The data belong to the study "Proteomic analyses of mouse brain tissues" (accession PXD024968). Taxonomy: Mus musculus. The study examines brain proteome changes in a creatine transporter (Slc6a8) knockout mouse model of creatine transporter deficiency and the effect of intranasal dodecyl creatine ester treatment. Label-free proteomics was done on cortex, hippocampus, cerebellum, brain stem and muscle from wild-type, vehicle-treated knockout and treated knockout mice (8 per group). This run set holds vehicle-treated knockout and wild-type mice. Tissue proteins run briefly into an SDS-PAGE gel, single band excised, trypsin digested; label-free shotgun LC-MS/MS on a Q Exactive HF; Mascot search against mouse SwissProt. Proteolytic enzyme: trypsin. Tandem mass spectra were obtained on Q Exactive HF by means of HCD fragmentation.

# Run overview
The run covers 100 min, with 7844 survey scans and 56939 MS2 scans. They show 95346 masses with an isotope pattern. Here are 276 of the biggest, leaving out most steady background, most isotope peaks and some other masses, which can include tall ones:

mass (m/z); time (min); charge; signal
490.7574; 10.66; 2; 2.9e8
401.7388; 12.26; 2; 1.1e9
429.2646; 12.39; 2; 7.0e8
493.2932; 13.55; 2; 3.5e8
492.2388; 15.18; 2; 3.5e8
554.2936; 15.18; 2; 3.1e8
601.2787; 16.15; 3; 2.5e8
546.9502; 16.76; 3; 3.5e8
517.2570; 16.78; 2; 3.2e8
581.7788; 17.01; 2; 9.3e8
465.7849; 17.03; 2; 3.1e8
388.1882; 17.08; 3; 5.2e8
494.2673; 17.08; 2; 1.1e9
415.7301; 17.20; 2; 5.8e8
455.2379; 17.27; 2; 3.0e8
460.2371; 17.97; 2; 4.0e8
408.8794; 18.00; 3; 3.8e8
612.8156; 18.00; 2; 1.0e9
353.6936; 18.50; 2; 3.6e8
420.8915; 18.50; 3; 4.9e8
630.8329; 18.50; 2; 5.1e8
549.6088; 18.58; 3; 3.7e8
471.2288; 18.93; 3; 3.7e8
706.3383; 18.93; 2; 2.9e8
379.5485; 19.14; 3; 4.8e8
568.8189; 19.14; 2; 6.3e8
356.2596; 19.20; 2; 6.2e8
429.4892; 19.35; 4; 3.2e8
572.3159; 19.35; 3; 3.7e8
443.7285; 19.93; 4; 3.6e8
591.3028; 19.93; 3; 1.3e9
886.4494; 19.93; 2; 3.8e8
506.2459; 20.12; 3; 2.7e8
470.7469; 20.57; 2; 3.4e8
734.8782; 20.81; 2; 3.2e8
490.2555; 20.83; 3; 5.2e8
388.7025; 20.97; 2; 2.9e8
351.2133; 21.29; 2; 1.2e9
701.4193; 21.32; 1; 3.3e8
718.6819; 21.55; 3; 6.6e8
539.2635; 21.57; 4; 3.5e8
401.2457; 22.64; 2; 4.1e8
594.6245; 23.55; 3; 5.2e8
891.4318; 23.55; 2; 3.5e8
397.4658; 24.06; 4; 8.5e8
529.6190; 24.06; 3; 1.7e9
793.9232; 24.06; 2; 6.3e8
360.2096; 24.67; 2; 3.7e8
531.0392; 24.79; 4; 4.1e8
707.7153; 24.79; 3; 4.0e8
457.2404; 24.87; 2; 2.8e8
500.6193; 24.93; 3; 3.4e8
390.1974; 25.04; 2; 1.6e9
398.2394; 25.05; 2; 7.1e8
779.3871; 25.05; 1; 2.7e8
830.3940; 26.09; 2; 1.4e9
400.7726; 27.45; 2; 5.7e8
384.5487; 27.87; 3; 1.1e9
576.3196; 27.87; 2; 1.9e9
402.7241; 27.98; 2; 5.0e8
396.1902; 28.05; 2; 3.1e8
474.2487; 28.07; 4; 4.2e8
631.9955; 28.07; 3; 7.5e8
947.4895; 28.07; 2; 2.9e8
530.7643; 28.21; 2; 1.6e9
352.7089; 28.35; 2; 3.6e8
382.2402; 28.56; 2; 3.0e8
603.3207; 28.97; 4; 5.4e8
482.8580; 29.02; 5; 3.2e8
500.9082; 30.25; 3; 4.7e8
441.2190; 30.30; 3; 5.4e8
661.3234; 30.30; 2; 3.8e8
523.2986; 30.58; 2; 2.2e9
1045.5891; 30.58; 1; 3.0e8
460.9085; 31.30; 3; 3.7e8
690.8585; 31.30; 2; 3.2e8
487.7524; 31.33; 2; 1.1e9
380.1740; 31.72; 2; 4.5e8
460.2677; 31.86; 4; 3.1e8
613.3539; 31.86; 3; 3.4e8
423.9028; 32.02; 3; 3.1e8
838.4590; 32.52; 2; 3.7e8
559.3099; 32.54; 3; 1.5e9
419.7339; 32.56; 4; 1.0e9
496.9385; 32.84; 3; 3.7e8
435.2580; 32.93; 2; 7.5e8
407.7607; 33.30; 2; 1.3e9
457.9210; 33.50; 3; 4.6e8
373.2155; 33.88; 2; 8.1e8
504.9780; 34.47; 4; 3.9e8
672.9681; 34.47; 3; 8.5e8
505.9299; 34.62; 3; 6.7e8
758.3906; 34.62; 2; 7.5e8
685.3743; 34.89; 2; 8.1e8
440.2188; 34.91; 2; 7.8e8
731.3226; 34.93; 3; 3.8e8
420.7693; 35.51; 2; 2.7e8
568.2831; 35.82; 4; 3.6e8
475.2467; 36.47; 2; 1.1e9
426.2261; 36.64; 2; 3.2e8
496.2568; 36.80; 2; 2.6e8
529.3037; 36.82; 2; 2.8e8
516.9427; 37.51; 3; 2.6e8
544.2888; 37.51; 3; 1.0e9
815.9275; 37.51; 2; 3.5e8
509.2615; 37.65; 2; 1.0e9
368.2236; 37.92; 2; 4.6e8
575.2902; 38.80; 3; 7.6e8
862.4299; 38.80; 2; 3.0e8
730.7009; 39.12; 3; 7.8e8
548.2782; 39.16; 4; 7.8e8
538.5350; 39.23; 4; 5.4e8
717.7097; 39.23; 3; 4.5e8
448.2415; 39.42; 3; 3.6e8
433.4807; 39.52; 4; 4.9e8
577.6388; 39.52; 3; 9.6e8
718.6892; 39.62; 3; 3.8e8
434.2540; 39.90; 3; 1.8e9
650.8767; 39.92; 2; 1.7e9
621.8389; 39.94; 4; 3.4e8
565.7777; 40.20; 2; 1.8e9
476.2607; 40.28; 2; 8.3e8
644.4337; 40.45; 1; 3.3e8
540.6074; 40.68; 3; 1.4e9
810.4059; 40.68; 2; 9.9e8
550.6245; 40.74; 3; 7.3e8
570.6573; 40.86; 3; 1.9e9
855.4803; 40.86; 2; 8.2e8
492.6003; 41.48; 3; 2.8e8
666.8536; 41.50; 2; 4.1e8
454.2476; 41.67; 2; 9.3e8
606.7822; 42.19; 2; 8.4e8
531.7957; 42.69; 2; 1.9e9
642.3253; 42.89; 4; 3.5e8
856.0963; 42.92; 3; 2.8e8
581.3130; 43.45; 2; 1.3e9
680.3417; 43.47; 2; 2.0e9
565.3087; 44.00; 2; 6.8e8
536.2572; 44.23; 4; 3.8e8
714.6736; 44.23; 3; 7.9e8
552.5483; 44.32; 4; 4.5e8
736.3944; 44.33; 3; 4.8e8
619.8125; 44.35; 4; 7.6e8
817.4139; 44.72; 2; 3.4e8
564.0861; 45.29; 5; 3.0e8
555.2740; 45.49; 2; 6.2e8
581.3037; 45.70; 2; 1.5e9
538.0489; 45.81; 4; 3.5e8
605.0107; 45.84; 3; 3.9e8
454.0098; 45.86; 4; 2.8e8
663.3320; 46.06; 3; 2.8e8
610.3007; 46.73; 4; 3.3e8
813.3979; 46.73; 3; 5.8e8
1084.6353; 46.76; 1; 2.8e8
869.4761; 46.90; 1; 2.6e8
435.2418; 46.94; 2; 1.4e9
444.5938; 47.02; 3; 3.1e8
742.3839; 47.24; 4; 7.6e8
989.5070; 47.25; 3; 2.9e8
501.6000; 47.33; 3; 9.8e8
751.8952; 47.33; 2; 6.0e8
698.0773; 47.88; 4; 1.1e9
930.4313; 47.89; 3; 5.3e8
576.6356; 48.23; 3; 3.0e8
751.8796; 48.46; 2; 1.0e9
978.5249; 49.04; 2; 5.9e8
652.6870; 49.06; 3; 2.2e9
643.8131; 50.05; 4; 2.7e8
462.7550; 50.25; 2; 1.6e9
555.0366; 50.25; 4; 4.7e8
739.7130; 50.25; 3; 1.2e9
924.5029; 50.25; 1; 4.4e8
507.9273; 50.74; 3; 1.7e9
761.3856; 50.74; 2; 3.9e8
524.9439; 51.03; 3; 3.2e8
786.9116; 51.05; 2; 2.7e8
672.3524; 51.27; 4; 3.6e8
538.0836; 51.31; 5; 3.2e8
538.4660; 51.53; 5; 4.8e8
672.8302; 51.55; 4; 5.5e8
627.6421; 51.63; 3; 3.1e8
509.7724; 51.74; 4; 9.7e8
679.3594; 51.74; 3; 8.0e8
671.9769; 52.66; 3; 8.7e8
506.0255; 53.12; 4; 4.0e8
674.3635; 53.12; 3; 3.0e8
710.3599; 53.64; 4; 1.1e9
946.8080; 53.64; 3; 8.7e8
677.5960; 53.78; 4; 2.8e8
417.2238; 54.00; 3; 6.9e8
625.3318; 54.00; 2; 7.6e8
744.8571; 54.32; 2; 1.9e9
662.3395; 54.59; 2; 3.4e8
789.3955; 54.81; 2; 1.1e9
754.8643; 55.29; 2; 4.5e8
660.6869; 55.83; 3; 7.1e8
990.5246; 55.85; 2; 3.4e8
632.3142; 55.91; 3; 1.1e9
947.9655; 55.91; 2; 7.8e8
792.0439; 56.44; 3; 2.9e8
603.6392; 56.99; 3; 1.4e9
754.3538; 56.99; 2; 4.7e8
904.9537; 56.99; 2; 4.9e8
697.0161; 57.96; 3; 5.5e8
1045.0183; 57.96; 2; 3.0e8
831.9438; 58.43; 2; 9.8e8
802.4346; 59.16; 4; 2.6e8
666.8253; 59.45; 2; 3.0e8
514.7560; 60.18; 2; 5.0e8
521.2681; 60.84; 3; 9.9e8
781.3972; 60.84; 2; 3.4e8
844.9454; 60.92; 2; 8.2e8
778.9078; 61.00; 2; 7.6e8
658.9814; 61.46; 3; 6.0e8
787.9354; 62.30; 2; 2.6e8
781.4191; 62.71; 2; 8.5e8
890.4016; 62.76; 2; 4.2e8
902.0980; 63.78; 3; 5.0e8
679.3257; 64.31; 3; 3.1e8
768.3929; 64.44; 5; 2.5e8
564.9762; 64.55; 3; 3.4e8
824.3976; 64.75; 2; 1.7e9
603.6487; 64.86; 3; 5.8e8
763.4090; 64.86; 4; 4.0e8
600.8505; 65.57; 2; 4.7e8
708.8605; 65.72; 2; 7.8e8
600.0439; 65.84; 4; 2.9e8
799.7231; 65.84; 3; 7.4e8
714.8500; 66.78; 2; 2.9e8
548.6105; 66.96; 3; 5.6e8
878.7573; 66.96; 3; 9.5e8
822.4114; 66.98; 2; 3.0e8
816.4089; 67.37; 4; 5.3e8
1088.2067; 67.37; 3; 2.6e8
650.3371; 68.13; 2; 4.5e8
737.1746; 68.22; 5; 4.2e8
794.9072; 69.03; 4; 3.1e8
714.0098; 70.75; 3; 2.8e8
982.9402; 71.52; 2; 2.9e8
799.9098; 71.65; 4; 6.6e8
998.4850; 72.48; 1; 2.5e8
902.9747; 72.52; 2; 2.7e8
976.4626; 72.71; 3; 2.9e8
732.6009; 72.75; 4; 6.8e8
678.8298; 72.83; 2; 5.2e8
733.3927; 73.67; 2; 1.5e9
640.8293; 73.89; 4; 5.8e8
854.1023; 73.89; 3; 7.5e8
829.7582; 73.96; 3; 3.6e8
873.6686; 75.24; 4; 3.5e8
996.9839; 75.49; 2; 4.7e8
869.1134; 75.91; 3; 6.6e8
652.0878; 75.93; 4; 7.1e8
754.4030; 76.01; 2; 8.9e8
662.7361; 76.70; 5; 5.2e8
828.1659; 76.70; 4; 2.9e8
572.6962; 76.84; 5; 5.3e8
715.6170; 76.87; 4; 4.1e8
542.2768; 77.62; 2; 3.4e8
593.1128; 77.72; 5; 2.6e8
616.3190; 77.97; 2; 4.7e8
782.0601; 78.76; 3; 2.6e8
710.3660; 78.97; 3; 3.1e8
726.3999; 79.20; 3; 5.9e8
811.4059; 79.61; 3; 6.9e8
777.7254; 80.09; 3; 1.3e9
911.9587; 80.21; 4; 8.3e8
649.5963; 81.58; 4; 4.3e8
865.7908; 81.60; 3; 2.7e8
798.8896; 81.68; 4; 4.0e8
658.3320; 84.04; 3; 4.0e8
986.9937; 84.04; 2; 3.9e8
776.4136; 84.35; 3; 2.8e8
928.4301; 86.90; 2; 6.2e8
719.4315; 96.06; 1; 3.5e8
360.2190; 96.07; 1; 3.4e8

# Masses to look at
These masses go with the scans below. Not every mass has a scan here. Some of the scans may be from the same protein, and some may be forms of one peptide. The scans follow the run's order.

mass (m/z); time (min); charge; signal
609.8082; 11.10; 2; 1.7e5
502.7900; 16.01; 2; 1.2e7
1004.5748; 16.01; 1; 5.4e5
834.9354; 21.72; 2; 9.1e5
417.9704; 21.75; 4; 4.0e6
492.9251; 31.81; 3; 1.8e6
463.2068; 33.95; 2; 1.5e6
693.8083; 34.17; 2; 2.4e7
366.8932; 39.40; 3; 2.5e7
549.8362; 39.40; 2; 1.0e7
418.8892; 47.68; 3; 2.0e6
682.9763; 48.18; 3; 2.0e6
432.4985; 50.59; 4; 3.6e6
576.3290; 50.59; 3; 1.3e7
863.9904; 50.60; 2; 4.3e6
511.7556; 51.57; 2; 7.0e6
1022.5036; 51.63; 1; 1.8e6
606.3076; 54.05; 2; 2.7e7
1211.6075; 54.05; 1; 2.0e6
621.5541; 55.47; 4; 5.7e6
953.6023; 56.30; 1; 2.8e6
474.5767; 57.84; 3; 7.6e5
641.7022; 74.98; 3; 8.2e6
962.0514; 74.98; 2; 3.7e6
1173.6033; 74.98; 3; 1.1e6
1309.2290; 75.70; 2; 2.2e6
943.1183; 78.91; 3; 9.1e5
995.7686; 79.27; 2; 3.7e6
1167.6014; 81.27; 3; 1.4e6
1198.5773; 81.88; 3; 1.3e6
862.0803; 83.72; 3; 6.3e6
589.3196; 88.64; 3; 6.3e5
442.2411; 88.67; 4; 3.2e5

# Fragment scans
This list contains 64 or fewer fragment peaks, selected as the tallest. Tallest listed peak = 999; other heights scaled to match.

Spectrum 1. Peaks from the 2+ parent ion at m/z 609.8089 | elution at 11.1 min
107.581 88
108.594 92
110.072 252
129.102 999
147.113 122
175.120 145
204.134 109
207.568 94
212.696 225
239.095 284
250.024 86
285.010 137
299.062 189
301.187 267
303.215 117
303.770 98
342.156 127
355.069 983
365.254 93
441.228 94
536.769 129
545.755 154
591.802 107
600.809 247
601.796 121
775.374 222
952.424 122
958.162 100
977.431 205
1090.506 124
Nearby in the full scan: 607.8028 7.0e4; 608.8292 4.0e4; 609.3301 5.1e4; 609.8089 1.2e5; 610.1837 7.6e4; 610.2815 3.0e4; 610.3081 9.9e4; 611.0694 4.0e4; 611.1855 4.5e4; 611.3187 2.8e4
First choice: KLSDHSVEPGK, carrying a sodium ion in place of a proton (+21.982 Da) at an undetermined site - 90%
From: Titin (Ttn, A2ASS6)
Fragment annotation:
110.07 → imm(H)
129.10 → y1-H2O
147.11 → y1
204.13 → y2
301.19 → y3
545.76 → y10^2
600.81 → precursor-H2O^2
775.37 → y7
977.43 → y9
1090.51 → y10

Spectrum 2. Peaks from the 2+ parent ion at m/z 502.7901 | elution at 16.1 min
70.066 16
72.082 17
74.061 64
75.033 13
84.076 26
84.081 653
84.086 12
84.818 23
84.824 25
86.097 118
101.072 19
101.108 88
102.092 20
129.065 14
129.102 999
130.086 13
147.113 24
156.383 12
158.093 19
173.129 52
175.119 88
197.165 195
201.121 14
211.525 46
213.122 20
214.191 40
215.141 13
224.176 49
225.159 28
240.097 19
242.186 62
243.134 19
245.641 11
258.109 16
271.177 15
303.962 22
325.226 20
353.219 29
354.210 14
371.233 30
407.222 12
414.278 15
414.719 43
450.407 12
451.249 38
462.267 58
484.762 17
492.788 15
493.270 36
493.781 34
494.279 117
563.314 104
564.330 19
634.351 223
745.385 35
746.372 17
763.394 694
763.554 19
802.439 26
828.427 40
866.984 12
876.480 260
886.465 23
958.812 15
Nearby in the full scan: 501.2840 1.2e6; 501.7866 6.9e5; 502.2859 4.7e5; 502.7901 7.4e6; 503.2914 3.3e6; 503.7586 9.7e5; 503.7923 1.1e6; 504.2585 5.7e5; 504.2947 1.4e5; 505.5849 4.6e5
First choice: KIEATSSLR - 99%
From: Titin (Ttn, A2ASS6)
Fragment annotation:
74.06 → imm(T)
84.08 → imm(K-NH3)
86.10 → imm(L/I)
101.11 → a1
158.09 → y1-NH3
173.13 → SL-CO internal
175.12 → y1
201.12 → SL internal
213.12 → b4-NH3^2
214.19 → a2
215.14 → IE-CO internal
224.18 → b2-H2O
225.16 → b2-NH3
242.19 → b2
243.13 → IE internal
271.18 → y2-NH3
353.22 → b3-H2O
371.23 → b3
407.22 → b8-NH3^2
462.27 → y4
493.78 → precursor-H2O^2
494.28 → precursor-NH3^2
563.31 → y5
634.35 → y6
745.39 → y7-H2O
746.37 → y7-NH3
763.39 → y7
876.48 → y8

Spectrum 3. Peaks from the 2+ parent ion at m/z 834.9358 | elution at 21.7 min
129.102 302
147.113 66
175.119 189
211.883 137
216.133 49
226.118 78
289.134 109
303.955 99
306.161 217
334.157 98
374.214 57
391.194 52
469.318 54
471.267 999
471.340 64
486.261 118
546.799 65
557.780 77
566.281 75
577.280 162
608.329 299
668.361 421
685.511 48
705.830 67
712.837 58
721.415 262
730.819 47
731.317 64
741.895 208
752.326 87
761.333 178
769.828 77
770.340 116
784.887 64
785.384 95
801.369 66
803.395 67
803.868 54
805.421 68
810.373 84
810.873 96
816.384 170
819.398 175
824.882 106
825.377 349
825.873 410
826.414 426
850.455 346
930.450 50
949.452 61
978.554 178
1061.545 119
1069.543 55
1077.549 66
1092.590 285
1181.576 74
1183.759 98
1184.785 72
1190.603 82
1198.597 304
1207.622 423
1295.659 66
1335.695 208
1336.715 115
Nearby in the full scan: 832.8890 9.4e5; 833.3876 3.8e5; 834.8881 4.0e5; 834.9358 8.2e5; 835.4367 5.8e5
First choice: WFKDNKELHPGAAR - 99%
From: Titin (Ttn, A2ASS6)
Fragment annotation:
175.12 → y1
226.12 → PGA internal
306.16 → a2
334.16 → b2
374.21 → y4
471.27 → y5
546.80 → y10^2
577.28 → b4
608.33 → y6
668.36 → y12^2
721.42 → y7
741.90 → y13^2
826.41 → precursor-NH3^2
850.46 → y8
930.45 → b7-H2O
978.55 → y9
1061.55 → b8
1092.59 → y10
1181.58 → b9-NH3
1190.60 → y11-NH3
1198.60 → b9
1207.62 → y11
1295.66 → b10
1335.70 → y12

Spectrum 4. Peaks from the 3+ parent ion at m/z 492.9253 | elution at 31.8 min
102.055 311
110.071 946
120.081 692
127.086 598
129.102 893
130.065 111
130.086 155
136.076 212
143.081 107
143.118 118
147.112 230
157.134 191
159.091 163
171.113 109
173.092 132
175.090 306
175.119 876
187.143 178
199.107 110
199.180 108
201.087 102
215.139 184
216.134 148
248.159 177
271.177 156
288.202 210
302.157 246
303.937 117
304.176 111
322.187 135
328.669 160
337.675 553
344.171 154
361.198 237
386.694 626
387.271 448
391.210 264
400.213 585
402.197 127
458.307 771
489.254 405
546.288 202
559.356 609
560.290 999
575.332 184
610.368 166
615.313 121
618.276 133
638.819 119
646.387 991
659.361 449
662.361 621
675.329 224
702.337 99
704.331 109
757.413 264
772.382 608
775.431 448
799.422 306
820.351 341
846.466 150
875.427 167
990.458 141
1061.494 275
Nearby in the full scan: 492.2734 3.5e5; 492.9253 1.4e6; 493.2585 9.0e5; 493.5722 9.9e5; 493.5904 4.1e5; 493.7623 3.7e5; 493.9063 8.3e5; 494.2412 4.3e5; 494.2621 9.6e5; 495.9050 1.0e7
First choice: HKMSFAESTAVLR - 98%
From: Titin (Ttn, A2ASS6)
Fragment annotation:
102.06 → imm(E)
110.07 → imm(H)
120.08 → imm(F)
175.12 → y1
271.18 → y2-NH3
288.20 → y2
387.27 → y3
458.31 → y4
559.36 → y5
646.39 → y6
702.34 → b6
757.41 → y7-H2O
775.43 → y7
846.47 → y8

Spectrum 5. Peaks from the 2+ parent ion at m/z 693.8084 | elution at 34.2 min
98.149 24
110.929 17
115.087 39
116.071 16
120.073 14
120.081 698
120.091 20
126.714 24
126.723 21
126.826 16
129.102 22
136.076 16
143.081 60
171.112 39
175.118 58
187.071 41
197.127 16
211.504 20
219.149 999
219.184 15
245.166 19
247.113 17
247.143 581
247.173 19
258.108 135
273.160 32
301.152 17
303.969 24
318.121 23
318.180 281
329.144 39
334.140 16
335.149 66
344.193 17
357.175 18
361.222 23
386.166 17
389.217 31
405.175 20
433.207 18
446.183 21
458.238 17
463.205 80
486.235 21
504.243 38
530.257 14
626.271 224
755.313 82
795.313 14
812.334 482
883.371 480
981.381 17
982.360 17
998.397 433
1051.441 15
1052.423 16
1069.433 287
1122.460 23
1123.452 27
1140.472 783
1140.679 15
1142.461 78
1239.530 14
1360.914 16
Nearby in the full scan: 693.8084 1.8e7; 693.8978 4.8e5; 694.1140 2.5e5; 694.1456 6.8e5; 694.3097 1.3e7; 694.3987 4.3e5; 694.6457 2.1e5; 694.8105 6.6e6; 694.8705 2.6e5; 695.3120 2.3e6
First choice: FVAADAGEYQC(cam)R - 99%
From: Titin (Ttn, A2ASS6)
Fragment annotation:
115.09 → AA-CO internal
120.08 → imm(F)
136.08 → imm(Y)
143.08 → AA internal
171.11 → VA internal
175.12 → y1
187.07 → AD internal
219.15 → a2
247.14 → b2
258.11 → AAD internal
318.12 → y2-NH3
318.18 → b3
329.14 → AADA internal
335.15 → y2
357.18 → VAAD internal
361.22 → a4
389.22 → b4
446.18 → y3-NH3
463.21 → y3
486.24 → b5-H2O
504.24 → b5
626.27 → y4
755.31 → y5
795.31 → y6-NH3
812.33 → y6
883.37 → y7
998.40 → y8
1069.43 → y9
1122.46 → y10-H2O
1123.45 → y10-NH3
1140.47 → y10
1239.53 → y11

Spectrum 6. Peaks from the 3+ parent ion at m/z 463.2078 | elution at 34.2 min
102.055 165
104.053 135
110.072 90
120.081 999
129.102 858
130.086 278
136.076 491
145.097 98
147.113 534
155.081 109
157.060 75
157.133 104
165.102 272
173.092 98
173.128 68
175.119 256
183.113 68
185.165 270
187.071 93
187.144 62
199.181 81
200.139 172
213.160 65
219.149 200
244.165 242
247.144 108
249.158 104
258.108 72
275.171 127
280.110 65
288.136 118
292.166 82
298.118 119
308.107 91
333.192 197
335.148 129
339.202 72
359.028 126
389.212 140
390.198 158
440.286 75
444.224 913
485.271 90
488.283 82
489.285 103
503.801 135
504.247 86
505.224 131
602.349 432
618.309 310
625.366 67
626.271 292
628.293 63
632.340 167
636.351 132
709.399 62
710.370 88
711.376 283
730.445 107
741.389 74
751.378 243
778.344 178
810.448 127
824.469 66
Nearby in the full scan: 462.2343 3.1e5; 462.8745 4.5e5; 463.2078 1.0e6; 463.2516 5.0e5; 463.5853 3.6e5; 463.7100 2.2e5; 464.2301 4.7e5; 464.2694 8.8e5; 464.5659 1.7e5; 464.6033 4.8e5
First choice: FVAADAGEYQC(cam)R as its M+1 isotope - 80%
From: Titin (Ttn, A2ASS6), if the peptide is right
Fragment annotation:
102.06 → imm(E)
120.08 → imm(F)
136.08 → imm(Y)
175.12 → y1
219.15 → a2
247.14 → b2
258.11 → AAD internal
335.15 → y2
504.25 → b5
626.27 → y4

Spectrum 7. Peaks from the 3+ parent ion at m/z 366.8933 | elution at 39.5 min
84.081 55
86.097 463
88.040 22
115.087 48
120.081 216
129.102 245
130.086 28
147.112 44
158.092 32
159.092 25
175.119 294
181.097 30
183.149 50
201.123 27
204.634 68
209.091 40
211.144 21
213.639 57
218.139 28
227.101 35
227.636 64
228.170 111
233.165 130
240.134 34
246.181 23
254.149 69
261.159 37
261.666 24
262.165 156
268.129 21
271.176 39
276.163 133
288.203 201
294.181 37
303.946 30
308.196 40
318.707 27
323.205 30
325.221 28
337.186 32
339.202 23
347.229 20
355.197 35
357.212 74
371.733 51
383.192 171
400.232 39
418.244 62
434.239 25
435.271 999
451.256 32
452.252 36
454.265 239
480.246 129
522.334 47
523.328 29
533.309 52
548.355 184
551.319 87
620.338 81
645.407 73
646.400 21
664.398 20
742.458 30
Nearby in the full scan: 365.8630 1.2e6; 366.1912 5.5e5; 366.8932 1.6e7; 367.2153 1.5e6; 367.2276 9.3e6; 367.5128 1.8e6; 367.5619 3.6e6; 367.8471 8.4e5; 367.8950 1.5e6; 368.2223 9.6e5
First choice: VKEPPIFIR - 98%
From: Titin (Ttn, A2ASS6)
Fragment annotation:
84.08 → imm(K-NH3)
86.10 → imm(L/I)
120.08 → imm(F)
158.09 → y1-NH3
175.12 → y1
209.09 → EP-H2O internal
211.14 → b2-NH3
218.14 → y3^2
227.10 → EP internal
227.64 → b4^2
228.17 → b2
233.17 → IF-CO internal
261.16 → IF internal
271.18 → y2-NH3
276.16 → b5^2
288.20 → y2
308.20 → PPI internal
323.21 → y5^2
337.19 → KEP-H2O internal
339.20 → b3-H2O
355.20 → KEP internal
357.21 → b3
371.73 → y6^2
418.24 → y3-NH3
435.27 → y3
452.25 → KEPP internal
454.27 → b4
533.31 → b5-H2O
548.36 → y4
551.32 → b5
645.41 → y5
664.40 → b6
742.46 → y6

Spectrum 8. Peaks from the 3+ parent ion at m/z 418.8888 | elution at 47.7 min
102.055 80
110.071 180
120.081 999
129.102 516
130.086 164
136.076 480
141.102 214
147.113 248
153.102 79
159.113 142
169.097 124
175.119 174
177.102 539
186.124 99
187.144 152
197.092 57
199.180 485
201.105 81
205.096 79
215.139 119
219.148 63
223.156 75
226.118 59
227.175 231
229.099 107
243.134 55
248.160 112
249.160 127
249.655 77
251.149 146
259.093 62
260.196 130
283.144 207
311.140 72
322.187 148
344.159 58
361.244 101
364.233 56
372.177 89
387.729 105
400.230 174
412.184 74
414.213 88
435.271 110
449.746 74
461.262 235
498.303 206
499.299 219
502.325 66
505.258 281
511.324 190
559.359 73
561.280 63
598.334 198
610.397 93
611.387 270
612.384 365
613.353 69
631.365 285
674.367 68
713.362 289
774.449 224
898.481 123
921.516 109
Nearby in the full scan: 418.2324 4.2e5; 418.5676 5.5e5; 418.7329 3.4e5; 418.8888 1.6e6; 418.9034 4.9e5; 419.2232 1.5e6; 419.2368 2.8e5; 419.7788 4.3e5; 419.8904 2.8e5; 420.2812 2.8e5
First choice: M(ox)SVFYLHITK - 99%
From: Titin (Ttn, A2ASS6)
Fragment annotation:
110.07 → imm(H)
120.08 → imm(F)
129.10 → y1-H2O
130.09 → y1-NH3
136.08 → imm(Y)
147.11 → y1
248.16 → y2
249.66 → y4^2
361.24 → y3
364.23 → LHI internal
387.73 → y6^2
414.21 → YLH internal
461.26 → y7^2
498.30 → y4
561.28 → FYLH internal
611.39 → y5
774.45 → y6
921.52 → y7
Probably co-isolated: LLEGKDYIFR/3 at m/z 418.57, with y1 175.12, b2 227.18, y2 322.19, y3 435.27, y4 598.33, y5 713.36, y7 898.48

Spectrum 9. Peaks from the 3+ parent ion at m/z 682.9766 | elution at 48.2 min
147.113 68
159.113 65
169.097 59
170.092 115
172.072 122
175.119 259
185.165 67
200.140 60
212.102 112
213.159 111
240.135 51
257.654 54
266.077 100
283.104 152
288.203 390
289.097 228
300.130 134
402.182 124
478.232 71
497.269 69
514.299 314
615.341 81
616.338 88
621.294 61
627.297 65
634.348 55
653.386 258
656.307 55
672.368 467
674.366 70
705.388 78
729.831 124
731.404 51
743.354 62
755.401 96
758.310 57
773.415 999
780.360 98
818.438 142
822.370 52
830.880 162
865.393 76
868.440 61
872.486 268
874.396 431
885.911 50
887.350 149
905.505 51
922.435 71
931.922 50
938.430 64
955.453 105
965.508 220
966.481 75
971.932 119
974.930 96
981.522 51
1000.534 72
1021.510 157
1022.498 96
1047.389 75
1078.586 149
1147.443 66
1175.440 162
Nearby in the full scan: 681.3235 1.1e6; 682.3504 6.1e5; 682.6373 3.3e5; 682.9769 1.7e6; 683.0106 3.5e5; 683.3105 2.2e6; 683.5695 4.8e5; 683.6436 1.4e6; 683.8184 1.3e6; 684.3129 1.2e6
First choice: NGQSTTFEC(cam)QVTGTPEIR and a sodium ion in place of a proton (+21.982 Da), position not fixed by the fragments - 90%
From: Titin (Ttn, A2ASS6)
Fragment annotation:
172.07 → b2
175.12 → y1
257.65 → y4^2
283.10 → b3-NH3
288.20 → y2
289.10 → C(cam)Q internal
300.13 → b3
497.27 → y4-NH3
514.30 → y4
615.34 → y5
656.31 → y11^2
672.37 → y6
729.83 → y12^2
755.40 → y7-H2O
773.42 → y7
780.36 → y13^2
822.37 → y14-NH3^2
830.88 → y14^2
865.39 → y15-H2O^2
872.49 → y8
874.40 → y15^2
887.35 → b8
938.43 → y16^2
1000.53 → y9
1047.39 → b9
1147.44 → a10
1175.44 → b10

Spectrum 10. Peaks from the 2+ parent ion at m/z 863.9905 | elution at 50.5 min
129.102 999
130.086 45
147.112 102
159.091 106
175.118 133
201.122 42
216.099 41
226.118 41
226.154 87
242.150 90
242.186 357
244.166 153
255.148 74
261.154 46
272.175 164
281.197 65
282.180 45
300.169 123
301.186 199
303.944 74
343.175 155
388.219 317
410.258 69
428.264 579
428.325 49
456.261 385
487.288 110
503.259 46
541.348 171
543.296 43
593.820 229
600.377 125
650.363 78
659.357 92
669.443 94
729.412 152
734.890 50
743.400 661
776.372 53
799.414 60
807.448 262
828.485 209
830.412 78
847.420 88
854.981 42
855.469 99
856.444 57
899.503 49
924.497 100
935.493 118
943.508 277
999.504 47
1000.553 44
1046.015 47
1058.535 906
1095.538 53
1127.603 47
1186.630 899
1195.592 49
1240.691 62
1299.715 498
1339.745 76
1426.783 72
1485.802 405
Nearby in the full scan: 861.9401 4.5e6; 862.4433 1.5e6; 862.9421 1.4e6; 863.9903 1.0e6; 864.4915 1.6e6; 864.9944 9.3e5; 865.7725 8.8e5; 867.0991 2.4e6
First choice: IKWLKDDVELVSGPK - 99%
From: Titin (Ttn, A2ASS6)
Fragment annotation:
129.10 → y1-H2O
130.09 → y1-NH3
147.11 → y1
159.09 → imm(W)
226.15 → y2-H2O
242.19 → b2
244.17 → y2
272.18 → WL-CO internal
300.17 → WL internal
301.19 → y3
388.22 → y4
410.26 → b3-H2O
428.26 → b3
487.29 → y5
541.35 → b4
593.82 → y11^2
600.38 → y6
650.36 → y12^2
669.44 → b5
729.41 → y7
734.89 → y13-NH3^2
743.40 → y13^2
807.45 → y14^2
828.49 → y8
854.98 → precursor-H2O^2
855.47 → precursor-NH3^2
899.50 → b7
943.51 → y9
1058.54 → y10
1127.60 → b9
1186.63 → y11
1240.69 → b10
1299.72 → y12
1339.75 → b11
1426.78 → b12
1485.80 → y13

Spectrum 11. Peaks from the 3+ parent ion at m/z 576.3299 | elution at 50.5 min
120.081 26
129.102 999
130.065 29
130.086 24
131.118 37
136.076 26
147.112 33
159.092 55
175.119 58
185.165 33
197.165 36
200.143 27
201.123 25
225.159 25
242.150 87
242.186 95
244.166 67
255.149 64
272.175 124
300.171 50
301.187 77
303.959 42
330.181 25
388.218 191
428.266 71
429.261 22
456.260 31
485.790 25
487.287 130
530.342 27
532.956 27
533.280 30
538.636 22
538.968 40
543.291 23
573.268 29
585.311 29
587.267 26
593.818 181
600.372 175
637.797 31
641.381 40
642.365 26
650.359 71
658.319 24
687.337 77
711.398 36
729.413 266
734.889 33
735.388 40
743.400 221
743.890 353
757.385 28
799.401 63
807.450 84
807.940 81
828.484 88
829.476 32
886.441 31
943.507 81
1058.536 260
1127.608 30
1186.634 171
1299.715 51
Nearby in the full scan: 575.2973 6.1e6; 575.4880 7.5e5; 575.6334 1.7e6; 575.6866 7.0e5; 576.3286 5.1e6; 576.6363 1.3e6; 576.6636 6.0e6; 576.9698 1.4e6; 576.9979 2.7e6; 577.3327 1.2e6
Same neutral mass as scan 10, in a different charge state and at about the same time. Shared peaks include that scan's y9, y10, y11, y11^2, y12, y12^2, y13^2 and y14^2.
First choice: IKWLKDDVELVSGPK - 99%
From: Titin (Ttn, A2ASS6)
Fragment annotation:
129.10 → y1-H2O
130.09 → y1-NH3
147.11 → y1
159.09 → imm(W)
225.16 → b2-NH3
242.19 → b2
244.17 → y2
272.18 → WL-CO internal
300.17 → WL internal
301.19 → y3
388.22 → y4
428.27 → b3
487.29 → y5
538.64 → y14^3
538.97 → y14^3 M+1
543.29 → WLKD internal
585.31 → y11-NH3^2
593.82 → y11^2
600.37 → y6
650.36 → y12^2
711.40 → y7-H2O
729.41 → y7
734.89 → y13-NH3^2
735.39 → y13-NH3^2 M+1
743.40 → y13^2
807.45 → y14^2
828.48 → y8
943.51 → y9
1058.54 → y10
1127.61 → b9
1186.63 → y11
1299.72 → y12

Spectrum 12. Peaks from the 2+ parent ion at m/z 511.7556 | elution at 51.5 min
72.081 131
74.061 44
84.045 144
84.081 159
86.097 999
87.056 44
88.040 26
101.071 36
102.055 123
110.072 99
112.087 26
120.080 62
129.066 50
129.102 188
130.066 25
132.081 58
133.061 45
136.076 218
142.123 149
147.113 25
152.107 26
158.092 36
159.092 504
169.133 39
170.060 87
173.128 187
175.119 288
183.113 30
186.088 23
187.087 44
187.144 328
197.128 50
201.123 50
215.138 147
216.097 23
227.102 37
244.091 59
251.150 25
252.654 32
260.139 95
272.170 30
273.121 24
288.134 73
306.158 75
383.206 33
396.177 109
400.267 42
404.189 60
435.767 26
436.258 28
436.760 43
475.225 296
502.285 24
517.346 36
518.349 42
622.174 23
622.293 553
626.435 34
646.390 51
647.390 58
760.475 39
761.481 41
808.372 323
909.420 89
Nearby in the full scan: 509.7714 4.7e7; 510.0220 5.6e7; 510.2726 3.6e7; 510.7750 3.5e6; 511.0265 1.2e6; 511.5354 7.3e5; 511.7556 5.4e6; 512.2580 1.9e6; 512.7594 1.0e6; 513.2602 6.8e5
First choice: ITWFANDR - 99%
From: Titin (Ttn, A2ASS6)
Fragment annotation:
74.06 → imm(T)
86.10 → imm(L/I)
87.06 → imm(N)
88.04 → imm(D)
112.09 → imm(R-NH3)
120.08 → imm(F)
158.09 → y1-NH3
159.09 → imm(W)
175.12 → y1
186.09 → AN internal
187.14 → a2
197.13 → b2-H2O
215.14 → b2
260.14 → TW-CO internal
273.12 → y2-NH3
288.13 → TW internal
383.21 → b3-H2O
396.18 → y6-NH3^2
404.19 → y3
475.23 → y4
622.29 → y5
808.37 → y6
909.42 → y7

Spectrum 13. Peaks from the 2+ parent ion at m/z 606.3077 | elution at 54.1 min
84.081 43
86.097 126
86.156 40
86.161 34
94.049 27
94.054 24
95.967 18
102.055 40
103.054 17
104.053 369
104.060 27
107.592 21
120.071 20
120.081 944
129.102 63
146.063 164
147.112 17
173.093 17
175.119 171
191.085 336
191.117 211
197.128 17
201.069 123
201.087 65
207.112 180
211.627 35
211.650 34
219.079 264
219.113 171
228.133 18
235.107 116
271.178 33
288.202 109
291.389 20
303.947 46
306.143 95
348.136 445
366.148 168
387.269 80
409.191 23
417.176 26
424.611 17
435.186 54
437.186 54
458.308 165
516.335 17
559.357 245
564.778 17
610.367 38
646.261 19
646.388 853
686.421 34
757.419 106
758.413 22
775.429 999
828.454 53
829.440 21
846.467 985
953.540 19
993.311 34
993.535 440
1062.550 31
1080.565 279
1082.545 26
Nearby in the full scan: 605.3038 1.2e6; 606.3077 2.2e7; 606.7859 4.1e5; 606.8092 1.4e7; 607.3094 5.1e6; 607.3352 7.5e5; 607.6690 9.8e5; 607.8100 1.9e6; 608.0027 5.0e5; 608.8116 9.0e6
Against scan 4, the neutral mass is about 265.15 Da lighter. Shared peaks include scan 4's y1, y2, y3, y4, y5, y6, y7 and y8. Shifted by that mass: scan 4's b6 to 437.19 (b4 here).
First choice: MSFAESTAVLR - 99%
From: Titin (Ttn, A2ASS6)
Fragment annotation:
86.10 → imm(L/I)
102.06 → imm(E)
104.05 → imm(M)
120.08 → imm(F)
173.09 → TA internal
175.12 → y1
191.09 → a2
191.12 → FA-CO internal
201.07 → b2-H2O
201.09 → AE internal
207.11 → SF-CO internal
219.08 → b2
219.11 → FA internal
235.11 → SF internal
271.18 → y2-NH3
288.20 → y2
306.14 → SFA internal
348.14 → b3-H2O
366.15 → b3
387.27 → y3
409.19 → a4
435.19 → SFAE internal
437.19 → b4
458.31 → y4
559.36 → y5
646.39 → y6
757.42 → y7-H2O
775.43 → y7
828.45 → y8-H2O
829.44 → y8-NH3
846.47 → y8
993.54 → y9
1062.55 → y10-H2O
1080.57 → y10

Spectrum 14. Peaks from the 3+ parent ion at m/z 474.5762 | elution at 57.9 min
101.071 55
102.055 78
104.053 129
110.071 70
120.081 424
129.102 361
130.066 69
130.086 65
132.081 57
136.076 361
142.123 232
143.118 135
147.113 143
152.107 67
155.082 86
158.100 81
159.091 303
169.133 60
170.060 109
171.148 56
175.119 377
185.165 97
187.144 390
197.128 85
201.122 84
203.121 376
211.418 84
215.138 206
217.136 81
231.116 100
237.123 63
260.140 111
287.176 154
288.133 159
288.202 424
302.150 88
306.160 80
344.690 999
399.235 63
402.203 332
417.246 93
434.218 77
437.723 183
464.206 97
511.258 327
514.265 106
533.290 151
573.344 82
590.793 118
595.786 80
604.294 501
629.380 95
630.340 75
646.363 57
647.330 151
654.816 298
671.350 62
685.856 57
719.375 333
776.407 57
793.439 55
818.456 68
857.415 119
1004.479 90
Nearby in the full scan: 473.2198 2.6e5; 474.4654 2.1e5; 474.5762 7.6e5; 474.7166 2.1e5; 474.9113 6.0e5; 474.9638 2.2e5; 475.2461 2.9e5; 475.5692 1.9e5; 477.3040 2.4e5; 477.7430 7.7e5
First choice: ITWFAN(deam)DRELR - 99%
From: Titin (Ttn, A2ASS6)
Fragment annotation:
102.06 → imm(E)
120.08 → imm(F)
159.09 → imm(W)
175.12 → y1
187.14 → a2
197.13 → b2-H2O
215.14 → b2
260.14 → TW-CO internal
287.18 → y4^2
288.13 → TW internal
288.20 → y2
344.69 → y5^2
399.24 → y3-H2O
402.20 → y6^2
417.25 → y3
437.72 → y7^2
511.26 → y8^2
573.34 → y4
595.79 → y9-NH3^2
604.29 → y9^2
654.82 → y10^2
671.35 → y5-NH3
857.42 → y7-NH3
1004.48 → y8-NH3

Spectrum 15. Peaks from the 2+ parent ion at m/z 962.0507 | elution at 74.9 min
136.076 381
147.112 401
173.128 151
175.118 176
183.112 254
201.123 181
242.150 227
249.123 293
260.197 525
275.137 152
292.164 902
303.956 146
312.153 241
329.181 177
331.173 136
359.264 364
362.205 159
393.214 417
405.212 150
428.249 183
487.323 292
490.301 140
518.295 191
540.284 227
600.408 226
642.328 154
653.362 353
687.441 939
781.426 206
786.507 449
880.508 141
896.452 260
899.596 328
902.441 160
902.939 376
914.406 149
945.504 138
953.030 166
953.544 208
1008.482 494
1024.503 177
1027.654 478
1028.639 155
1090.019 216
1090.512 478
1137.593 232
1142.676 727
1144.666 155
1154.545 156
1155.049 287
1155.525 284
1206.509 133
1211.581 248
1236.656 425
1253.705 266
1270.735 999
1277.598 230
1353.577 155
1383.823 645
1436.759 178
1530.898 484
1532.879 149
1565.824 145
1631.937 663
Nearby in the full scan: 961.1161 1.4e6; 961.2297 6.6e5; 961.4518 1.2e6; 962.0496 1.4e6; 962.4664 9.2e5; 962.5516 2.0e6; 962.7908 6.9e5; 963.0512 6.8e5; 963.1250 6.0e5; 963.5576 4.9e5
First choice: YKTFLQDQLVSLQVLK - 99%
From: Titin (Ttn, A2ASS6)
Fragment annotation:
136.08 → imm(Y)
147.11 → y1
173.13 → SL-CO internal
183.11 → SL-H2O internal
201.12 → SL internal
242.15 → LQ internal
249.12 → TF internal
260.20 → y2
275.14 → b2-NH3
292.16 → b2
329.18 → SLQ internal
359.26 → y3
362.21 → TFL internal
393.21 → b3
428.25 → QLVS internal
487.32 → y4
490.30 → KTFL internal
540.28 → b4
600.41 → y5
653.36 → b5
687.44 → y6
781.43 → b6
786.51 → y7
880.51 → y15^2
896.45 → b7
899.60 → y8
953.03 → precursor-H2O^2
953.54 → precursor-NH3^2
1024.50 → b8
1027.65 → y9
1137.59 → b9
1142.68 → y10
1236.66 → b10
1253.71 → y11-NH3
1270.74 → y11
1383.82 → y12
1436.76 → b12
1530.90 → y13
1631.94 → y14

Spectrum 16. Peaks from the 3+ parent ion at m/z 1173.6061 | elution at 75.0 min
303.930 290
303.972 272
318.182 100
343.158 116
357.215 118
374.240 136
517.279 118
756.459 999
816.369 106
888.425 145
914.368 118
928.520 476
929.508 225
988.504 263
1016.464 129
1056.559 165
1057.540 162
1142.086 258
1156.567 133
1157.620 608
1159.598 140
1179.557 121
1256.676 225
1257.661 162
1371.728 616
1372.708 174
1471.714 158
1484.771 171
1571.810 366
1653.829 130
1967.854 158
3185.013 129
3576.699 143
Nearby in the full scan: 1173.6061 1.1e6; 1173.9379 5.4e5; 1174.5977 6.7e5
First choice: C(cam)SALLSVKEPATIM(ox)EEAVSIDVTQGDPATLQVK as its M+2 isotope - 90%
From: Titin (Ttn, A2ASS6)
Fragment annotation:
357.22 → y3-NH3
374.24 → y3
756.46 → y7
888.43 → b16^2
928.52 → y9
988.50 → b9
1056.56 → y10
1157.62 → y11
1256.68 → y12
1257.66 → b12
1371.73 → y13
1484.77 → y14
1571.81 → y15

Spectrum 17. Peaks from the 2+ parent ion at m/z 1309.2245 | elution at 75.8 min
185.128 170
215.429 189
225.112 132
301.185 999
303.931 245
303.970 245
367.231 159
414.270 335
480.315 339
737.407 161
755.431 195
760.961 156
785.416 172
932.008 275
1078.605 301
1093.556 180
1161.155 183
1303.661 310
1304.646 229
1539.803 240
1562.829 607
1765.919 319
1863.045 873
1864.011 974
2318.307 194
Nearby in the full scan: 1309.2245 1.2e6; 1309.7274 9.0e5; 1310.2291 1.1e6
First choice: ALLTVQEPPSFVKEPEPLEVLPGK - 90%
From: Titin (Ttn, A2ASS6)
Fragment annotation:
185.13 → b2
301.19 → y3
367.23 → VLPG internal
414.27 → y4
480.32 → b5-H2O
737.41 → b7-H2O
755.43 → b7
932.01 → b17^2
1078.61 → y10
1765.92 → b16
1863.05 → y17

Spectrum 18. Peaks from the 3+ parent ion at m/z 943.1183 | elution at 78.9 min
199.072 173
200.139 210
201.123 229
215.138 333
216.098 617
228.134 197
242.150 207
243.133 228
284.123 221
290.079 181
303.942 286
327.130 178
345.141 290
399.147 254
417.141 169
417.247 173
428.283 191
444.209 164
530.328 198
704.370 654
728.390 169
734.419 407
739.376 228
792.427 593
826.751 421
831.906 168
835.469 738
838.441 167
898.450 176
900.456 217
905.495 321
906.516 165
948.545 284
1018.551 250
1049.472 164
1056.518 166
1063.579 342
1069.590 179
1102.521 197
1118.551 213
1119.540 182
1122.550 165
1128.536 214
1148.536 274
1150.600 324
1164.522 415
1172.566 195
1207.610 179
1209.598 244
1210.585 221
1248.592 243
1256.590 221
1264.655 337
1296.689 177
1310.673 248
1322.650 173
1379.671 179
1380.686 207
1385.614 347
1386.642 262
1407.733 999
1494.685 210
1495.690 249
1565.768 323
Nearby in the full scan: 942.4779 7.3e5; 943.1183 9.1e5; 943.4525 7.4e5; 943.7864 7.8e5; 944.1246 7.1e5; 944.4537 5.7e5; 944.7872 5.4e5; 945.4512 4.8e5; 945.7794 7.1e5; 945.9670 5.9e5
First choice: NTEVSLEC(cam)ELSGTPPFEVVWYKDK - 90%
From: Titin (Ttn, A2ASS6)
Fragment annotation:
199.07 → b2-NH3
216.10 → b2
327.13 → b3-H2O
345.14 → b3
444.21 → b4
704.37 → y11^2
739.38 → y5
838.44 → y6
1310.67 → y10
1407.73 → y11

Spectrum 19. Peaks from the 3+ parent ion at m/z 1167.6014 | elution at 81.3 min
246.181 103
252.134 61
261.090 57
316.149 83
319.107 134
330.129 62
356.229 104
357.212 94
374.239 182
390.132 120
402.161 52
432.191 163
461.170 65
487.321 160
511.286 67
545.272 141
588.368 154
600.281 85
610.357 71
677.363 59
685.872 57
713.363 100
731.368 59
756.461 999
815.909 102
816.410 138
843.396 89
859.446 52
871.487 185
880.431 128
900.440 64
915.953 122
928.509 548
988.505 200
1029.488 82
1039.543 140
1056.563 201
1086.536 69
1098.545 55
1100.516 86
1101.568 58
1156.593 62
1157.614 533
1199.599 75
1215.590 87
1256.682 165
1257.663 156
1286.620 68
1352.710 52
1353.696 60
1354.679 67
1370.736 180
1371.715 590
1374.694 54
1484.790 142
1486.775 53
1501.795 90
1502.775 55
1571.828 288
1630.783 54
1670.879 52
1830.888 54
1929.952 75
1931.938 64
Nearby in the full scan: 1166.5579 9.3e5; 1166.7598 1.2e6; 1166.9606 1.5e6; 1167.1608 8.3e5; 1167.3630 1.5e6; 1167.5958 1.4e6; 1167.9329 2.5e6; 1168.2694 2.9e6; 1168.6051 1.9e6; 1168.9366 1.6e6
First choice: C(cam)SALLSVKEPATIMEEAVSIDVTQGDPATLQVK - 99%
From: Titin (Ttn, A2ASS6)
Fragment annotation:
246.18 → y2
261.09 → ME internal
316.15 → SID internal
319.11 → b3
330.13 → EEA internal
356.23 → y3-H2O
357.21 → y3-NH3
374.24 → y3
390.13 → MEE internal
402.16 → TQGD internal
432.19 → b4
461.17 → MEEA internal
487.32 → y4
511.29 → PATLQ internal
545.27 → b5
588.37 → y5
610.36 → PATLQV internal
677.36 → b13-NH3^2
685.87 → b13^2
713.36 → b7-H2O
731.37 → b7
756.46 → y7
815.91 → b15^2
816.41 → b15^2 M+1
871.49 → y8
880.43 → b16^2
915.95 → b17^2
928.51 → y9
988.51 → b9
1039.54 → y10-NH3
1056.56 → y10
1156.59 → b11
1157.61 → y11
1199.60 → y23-H2O^2
1256.68 → y12
1257.66 → b12
1352.71 → b13-H2O
1353.70 → b13-NH3
1354.68 → y13-NH3
1370.74 → b13
1371.72 → y13
1484.79 → y14
1501.80 → b14
1571.83 → y15
1670.88 → y16
1830.89 → b17
1929.95 → b18

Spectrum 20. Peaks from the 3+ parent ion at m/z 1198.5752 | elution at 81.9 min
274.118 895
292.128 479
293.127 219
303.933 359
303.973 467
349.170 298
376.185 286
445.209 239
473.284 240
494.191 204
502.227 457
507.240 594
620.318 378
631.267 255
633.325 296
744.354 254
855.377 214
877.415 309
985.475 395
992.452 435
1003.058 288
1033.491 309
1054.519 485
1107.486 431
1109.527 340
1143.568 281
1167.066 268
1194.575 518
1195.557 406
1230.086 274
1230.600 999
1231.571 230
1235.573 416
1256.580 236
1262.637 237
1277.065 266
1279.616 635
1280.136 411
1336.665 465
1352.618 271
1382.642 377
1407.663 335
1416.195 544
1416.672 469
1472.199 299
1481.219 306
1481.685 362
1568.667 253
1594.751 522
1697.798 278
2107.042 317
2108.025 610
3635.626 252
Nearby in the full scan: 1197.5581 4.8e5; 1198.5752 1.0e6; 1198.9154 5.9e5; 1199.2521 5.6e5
First choice: GSFIDLEC(cam)IVAGSHPISIQ(deam)WFKDDQEISASDK - 65%; GSFIDLEC(cam)IVAGSHPISIQWFKDDQEISASDK as its M+1 isotope - 20%
Either deamidation, or the instrument picked a heavier isotope.
From: Titin (Ttn, A2ASS6)
Fragment annotation (top candidate):
274.12 → b3-H2O
292.13 → b3
349.17 → y3
376.19 → FID internal
502.23 → b5-H2O
507.24 → y5
620.32 → y6
633.33 → b6
744.35 → b7-H2O
877.42 → y8
992.45 → y9
1054.52 → y18^2
1107.49 → y10
1230.60 → y22^2
1235.57 → y11
1280.14 → y23^2
1336.67 → y24^2
1382.64 → y12
1407.66 → y25-H2O^2
1416.67 → y25^2
1472.20 → y26-H2O^2
1481.22 → y26^2
1697.80 → y14
2108.03 → y18

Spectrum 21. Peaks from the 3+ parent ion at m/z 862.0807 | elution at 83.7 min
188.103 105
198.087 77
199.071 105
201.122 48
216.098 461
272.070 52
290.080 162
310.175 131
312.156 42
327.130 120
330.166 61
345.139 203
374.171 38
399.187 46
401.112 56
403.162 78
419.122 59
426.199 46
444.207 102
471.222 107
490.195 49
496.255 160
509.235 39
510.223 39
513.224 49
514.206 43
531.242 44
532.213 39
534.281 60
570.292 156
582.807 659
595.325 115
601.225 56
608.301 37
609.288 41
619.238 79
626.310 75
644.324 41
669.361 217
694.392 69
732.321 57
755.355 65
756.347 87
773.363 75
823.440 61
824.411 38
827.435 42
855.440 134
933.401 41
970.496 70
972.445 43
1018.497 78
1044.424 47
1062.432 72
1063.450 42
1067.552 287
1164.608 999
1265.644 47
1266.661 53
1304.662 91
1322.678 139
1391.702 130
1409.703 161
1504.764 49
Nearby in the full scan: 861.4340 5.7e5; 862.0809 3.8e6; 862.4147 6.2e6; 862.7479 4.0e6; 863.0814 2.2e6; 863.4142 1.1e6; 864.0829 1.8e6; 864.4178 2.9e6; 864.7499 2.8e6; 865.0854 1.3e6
Compared with scan 18, the neutral mass is about 243.11 Da lighter. The peaks in common include that scan's b2, b3 and b4. Shifted by that mass, divided by the ion's charge: that scan's y5 to 496.26 (y3 here), y6 to 595.33 (y4 here), y10 to 1067.55 (y8 here), y11 to 1164.61 (y9 here), y11^2 to 582.81 (y9^2 here).
First choice: NTEVSLEC(cam)ELSGTPPFEVVWYK - 99%
From: Titin (Ttn, A2ASS6)
Fragment annotation:
188.10 → a2
198.09 → b2-H2O
199.07 → b2-NH3
201.12 → SL internal
216.10 → b2
272.07 → EC(cam)-H2O internal
290.08 → EC(cam) internal
310.18 → y2
312.16 → TEV-H2O internal
327.13 → b3-H2O
330.17 → TEV internal
345.14 → b3
374.17 → PFE internal
401.11 → EC(cam)E-H2O internal
403.16 → LEC(cam) internal
419.12 → EC(cam)E internal
426.20 → b4-H2O
444.21 → b4
471.22 → PPFE internal
490.20 → SLEC(cam) internal
496.26 → y3
513.22 → b5-H2O
514.21 → b5-NH3
531.24 → b5
534.28 → y8^2
570.29 → PPFEV internal
582.81 → y9^2
595.33 → y4
626.31 → b6-H2O
644.32 → b6
669.36 → PPFEVV internal
694.39 → y5
755.36 → b7-H2O
756.35 → b7-NH3
773.36 → b7
823.44 → y6
933.40 → b8
970.50 → y7
1018.50 → y17-H2O^2
1044.42 → b9-H2O
1062.43 → b9
1067.55 → y8
1164.61 → y9
1265.64 → y10
1304.66 → y11-H2O
1322.68 → y11
1391.70 → y12-H2O
1409.70 → y12
1504.76 → y13-H2O

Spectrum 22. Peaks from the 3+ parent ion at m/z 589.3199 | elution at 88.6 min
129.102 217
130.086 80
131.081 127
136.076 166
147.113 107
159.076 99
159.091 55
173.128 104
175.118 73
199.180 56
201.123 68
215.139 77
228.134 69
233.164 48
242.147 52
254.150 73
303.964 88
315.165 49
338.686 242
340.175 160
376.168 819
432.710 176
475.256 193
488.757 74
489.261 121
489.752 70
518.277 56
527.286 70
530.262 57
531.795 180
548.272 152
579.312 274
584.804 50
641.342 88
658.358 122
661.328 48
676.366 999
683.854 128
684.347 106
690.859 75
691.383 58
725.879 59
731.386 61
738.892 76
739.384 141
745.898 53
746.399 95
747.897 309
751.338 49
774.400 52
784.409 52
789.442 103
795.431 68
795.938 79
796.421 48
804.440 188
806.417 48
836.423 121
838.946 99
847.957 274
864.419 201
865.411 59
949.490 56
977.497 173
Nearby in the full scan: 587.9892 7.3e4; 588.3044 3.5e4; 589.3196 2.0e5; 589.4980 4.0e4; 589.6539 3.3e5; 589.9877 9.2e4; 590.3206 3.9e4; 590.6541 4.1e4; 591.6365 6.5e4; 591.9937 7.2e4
First choice: ASINVLDLIIPPSFTK plus a potassium ion in place of a proton (+37.956 Da), site not determined - 90%
From: Titin (Ttn, A2ASS6)
Fragment annotation:
129.10 → y1-H2O
130.09 → y1-NH3
131.08 → a2
147.11 → y1
159.08 → b2
173.13 → SI-CO internal
201.12 → SI internal
228.13 → IN internal
254.15 → b3-H2O
315.17 → SIN internal
338.69 → y6^2
530.26 → PPSFT internal
579.31 → y5
584.80 → y10^2
641.34 → y11^2
658.36 → y6-H2O
676.37 → y6
738.89 → y13-H2O^2
739.38 → y13-NH3^2
747.90 → y13^2
751.34 → b7
789.44 → y7
795.43 → y14-H2O^2
795.94 → y14-NH3^2
804.44 → y14^2
836.42 → a8
838.95 → y15-H2O^2
847.96 → y15^2
864.42 → b8
977.50 → b9

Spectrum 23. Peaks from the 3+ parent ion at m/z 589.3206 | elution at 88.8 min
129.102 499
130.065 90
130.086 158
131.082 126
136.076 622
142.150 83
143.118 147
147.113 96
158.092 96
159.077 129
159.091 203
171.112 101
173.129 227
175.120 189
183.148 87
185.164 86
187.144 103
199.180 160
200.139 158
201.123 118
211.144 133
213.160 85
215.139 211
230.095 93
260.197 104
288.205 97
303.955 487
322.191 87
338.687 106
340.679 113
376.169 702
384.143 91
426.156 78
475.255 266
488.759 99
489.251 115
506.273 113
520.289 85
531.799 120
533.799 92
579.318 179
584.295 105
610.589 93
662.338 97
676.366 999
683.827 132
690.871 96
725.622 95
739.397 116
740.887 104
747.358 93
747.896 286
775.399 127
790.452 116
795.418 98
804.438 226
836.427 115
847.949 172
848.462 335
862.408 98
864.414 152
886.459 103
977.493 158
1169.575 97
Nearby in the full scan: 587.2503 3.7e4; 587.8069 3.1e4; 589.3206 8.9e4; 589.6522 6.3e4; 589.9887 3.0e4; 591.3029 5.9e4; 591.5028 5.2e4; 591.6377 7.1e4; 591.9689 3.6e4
Same precursor as scan 22 and at about the same time. The peaks in common include that scan's b9, y1, y5, y6, y6^2, y13^2, y14^2 and y15^2.
First choice: ASINVLDLIIPPSFTK with a potassium ion in place of a proton (+37.956 Da) (unlocalised) - 90%
From: Titin (Ttn, A2ASS6)
Fragment annotation:
129.10 → y1-H2O
130.09 → y1-NH3
131.08 → a2
147.11 → y1
159.08 → b2
338.69 → y6^2
579.32 → y5
676.37 → y6
690.87 → y12^2
739.40 → y13-NH3^2
747.90 → y13^2
795.42 → y14-H2O^2
804.44 → y14^2
836.43 → a8
847.95 → y15^2
864.41 → b8
977.49 → b9

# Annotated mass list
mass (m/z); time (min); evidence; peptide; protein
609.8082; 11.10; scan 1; KLSDHSVEPGK plus a sodium ion in place of a proton (+21.982 Da), site not determined; Ttn
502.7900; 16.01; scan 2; KIEATSSLR; Ttn
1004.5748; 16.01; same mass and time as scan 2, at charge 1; KIEATSSLR; Ttn
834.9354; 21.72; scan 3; WFKDNKELHPGAAR; Ttn
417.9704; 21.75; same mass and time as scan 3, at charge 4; WFKDNKELHPGAAR; Ttn
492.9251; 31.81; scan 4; HKMSFAESTAVLR; Ttn
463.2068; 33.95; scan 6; FVAADAGEYQC(cam)R as its M+1 isotope (uncertain); Ttn, if the peptide is right
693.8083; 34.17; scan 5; FVAADAGEYQC(cam)R; Ttn
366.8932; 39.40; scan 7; VKEPPIFIR; Ttn
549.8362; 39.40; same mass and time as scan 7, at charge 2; VKEPPIFIR; Ttn
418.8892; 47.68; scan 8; M(ox)SVFYLHITK; Ttn
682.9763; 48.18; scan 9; NGQSTTFEC(cam)QVTGTPEIR with a sodium ion in place of a proton (+21.982 Da); the site is not settled; Ttn
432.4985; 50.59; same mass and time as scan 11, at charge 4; IKWLKDDVELVSGPK; Ttn
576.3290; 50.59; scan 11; IKWLKDDVELVSGPK; Ttn
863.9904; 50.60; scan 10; IKWLKDDVELVSGPK; Ttn
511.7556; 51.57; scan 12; ITWFANDR; Ttn
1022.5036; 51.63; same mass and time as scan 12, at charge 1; ITWFANDR; Ttn
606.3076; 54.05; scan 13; MSFAESTAVLR; Ttn
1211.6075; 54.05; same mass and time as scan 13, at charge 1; MSFAESTAVLR; Ttn
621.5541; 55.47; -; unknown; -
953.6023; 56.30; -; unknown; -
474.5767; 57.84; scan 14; ITWFAN(deam)DRELR; Ttn
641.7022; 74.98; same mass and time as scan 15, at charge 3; YKTFLQDQLVSLQVLK; Ttn
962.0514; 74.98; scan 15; YKTFLQDQLVSLQVLK; Ttn
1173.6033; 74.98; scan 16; C(cam)SALLSVKEPATIM(ox)EEAVSIDVTQGDPATLQVK as its M+2 isotope; Ttn
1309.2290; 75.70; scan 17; ALLTVQEPPSFVKEPEPLEVLPGK; Ttn
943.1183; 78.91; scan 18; NTEVSLEC(cam)ELSGTPPFEVVWYKDK; Ttn
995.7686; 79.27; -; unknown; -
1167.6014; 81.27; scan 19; C(cam)SALLSVKEPATIMEEAVSIDVTQGDPATLQVK; Ttn
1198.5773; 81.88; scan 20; GSFIDLEC(cam)IVAGSHPISIQ(deam)WFKDDQEISASDK (uncertain); Ttn
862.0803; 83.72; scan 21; NTEVSLEC(cam)ELSGTPPFEVVWYK; Ttn
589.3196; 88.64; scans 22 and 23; ASINVLDLIIPPSFTK and a potassium ion in place of a proton (+37.956 Da), position not fixed by the fragments; Ttn
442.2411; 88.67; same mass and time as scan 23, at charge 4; ASINVLDLIIPPSFTK with a potassium ion in place of a proton (+37.956 Da) (unlocalised); Ttn

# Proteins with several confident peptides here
- Scans 1, 2, 3, 4, 5, 7, 8, 9, 10, 11, 12, 13, 14, 15, 16, 17, 18, 19, 20, 21, 22 and 23: 19 peptides of Titin (Ttn, A2ASS6). These scans cover residues 5219-5229, 5234-5246, 5327-5354, 5379-5387, 5457-5489, 5552-5567, 5577-5608, 5689-5702, 5763-5780, 5839-5847, 5895-5904, 6249-6263, 6419-6442, 6773-6796 and 6879-6889 of its 35213 residues. Scan 6 may belong here too.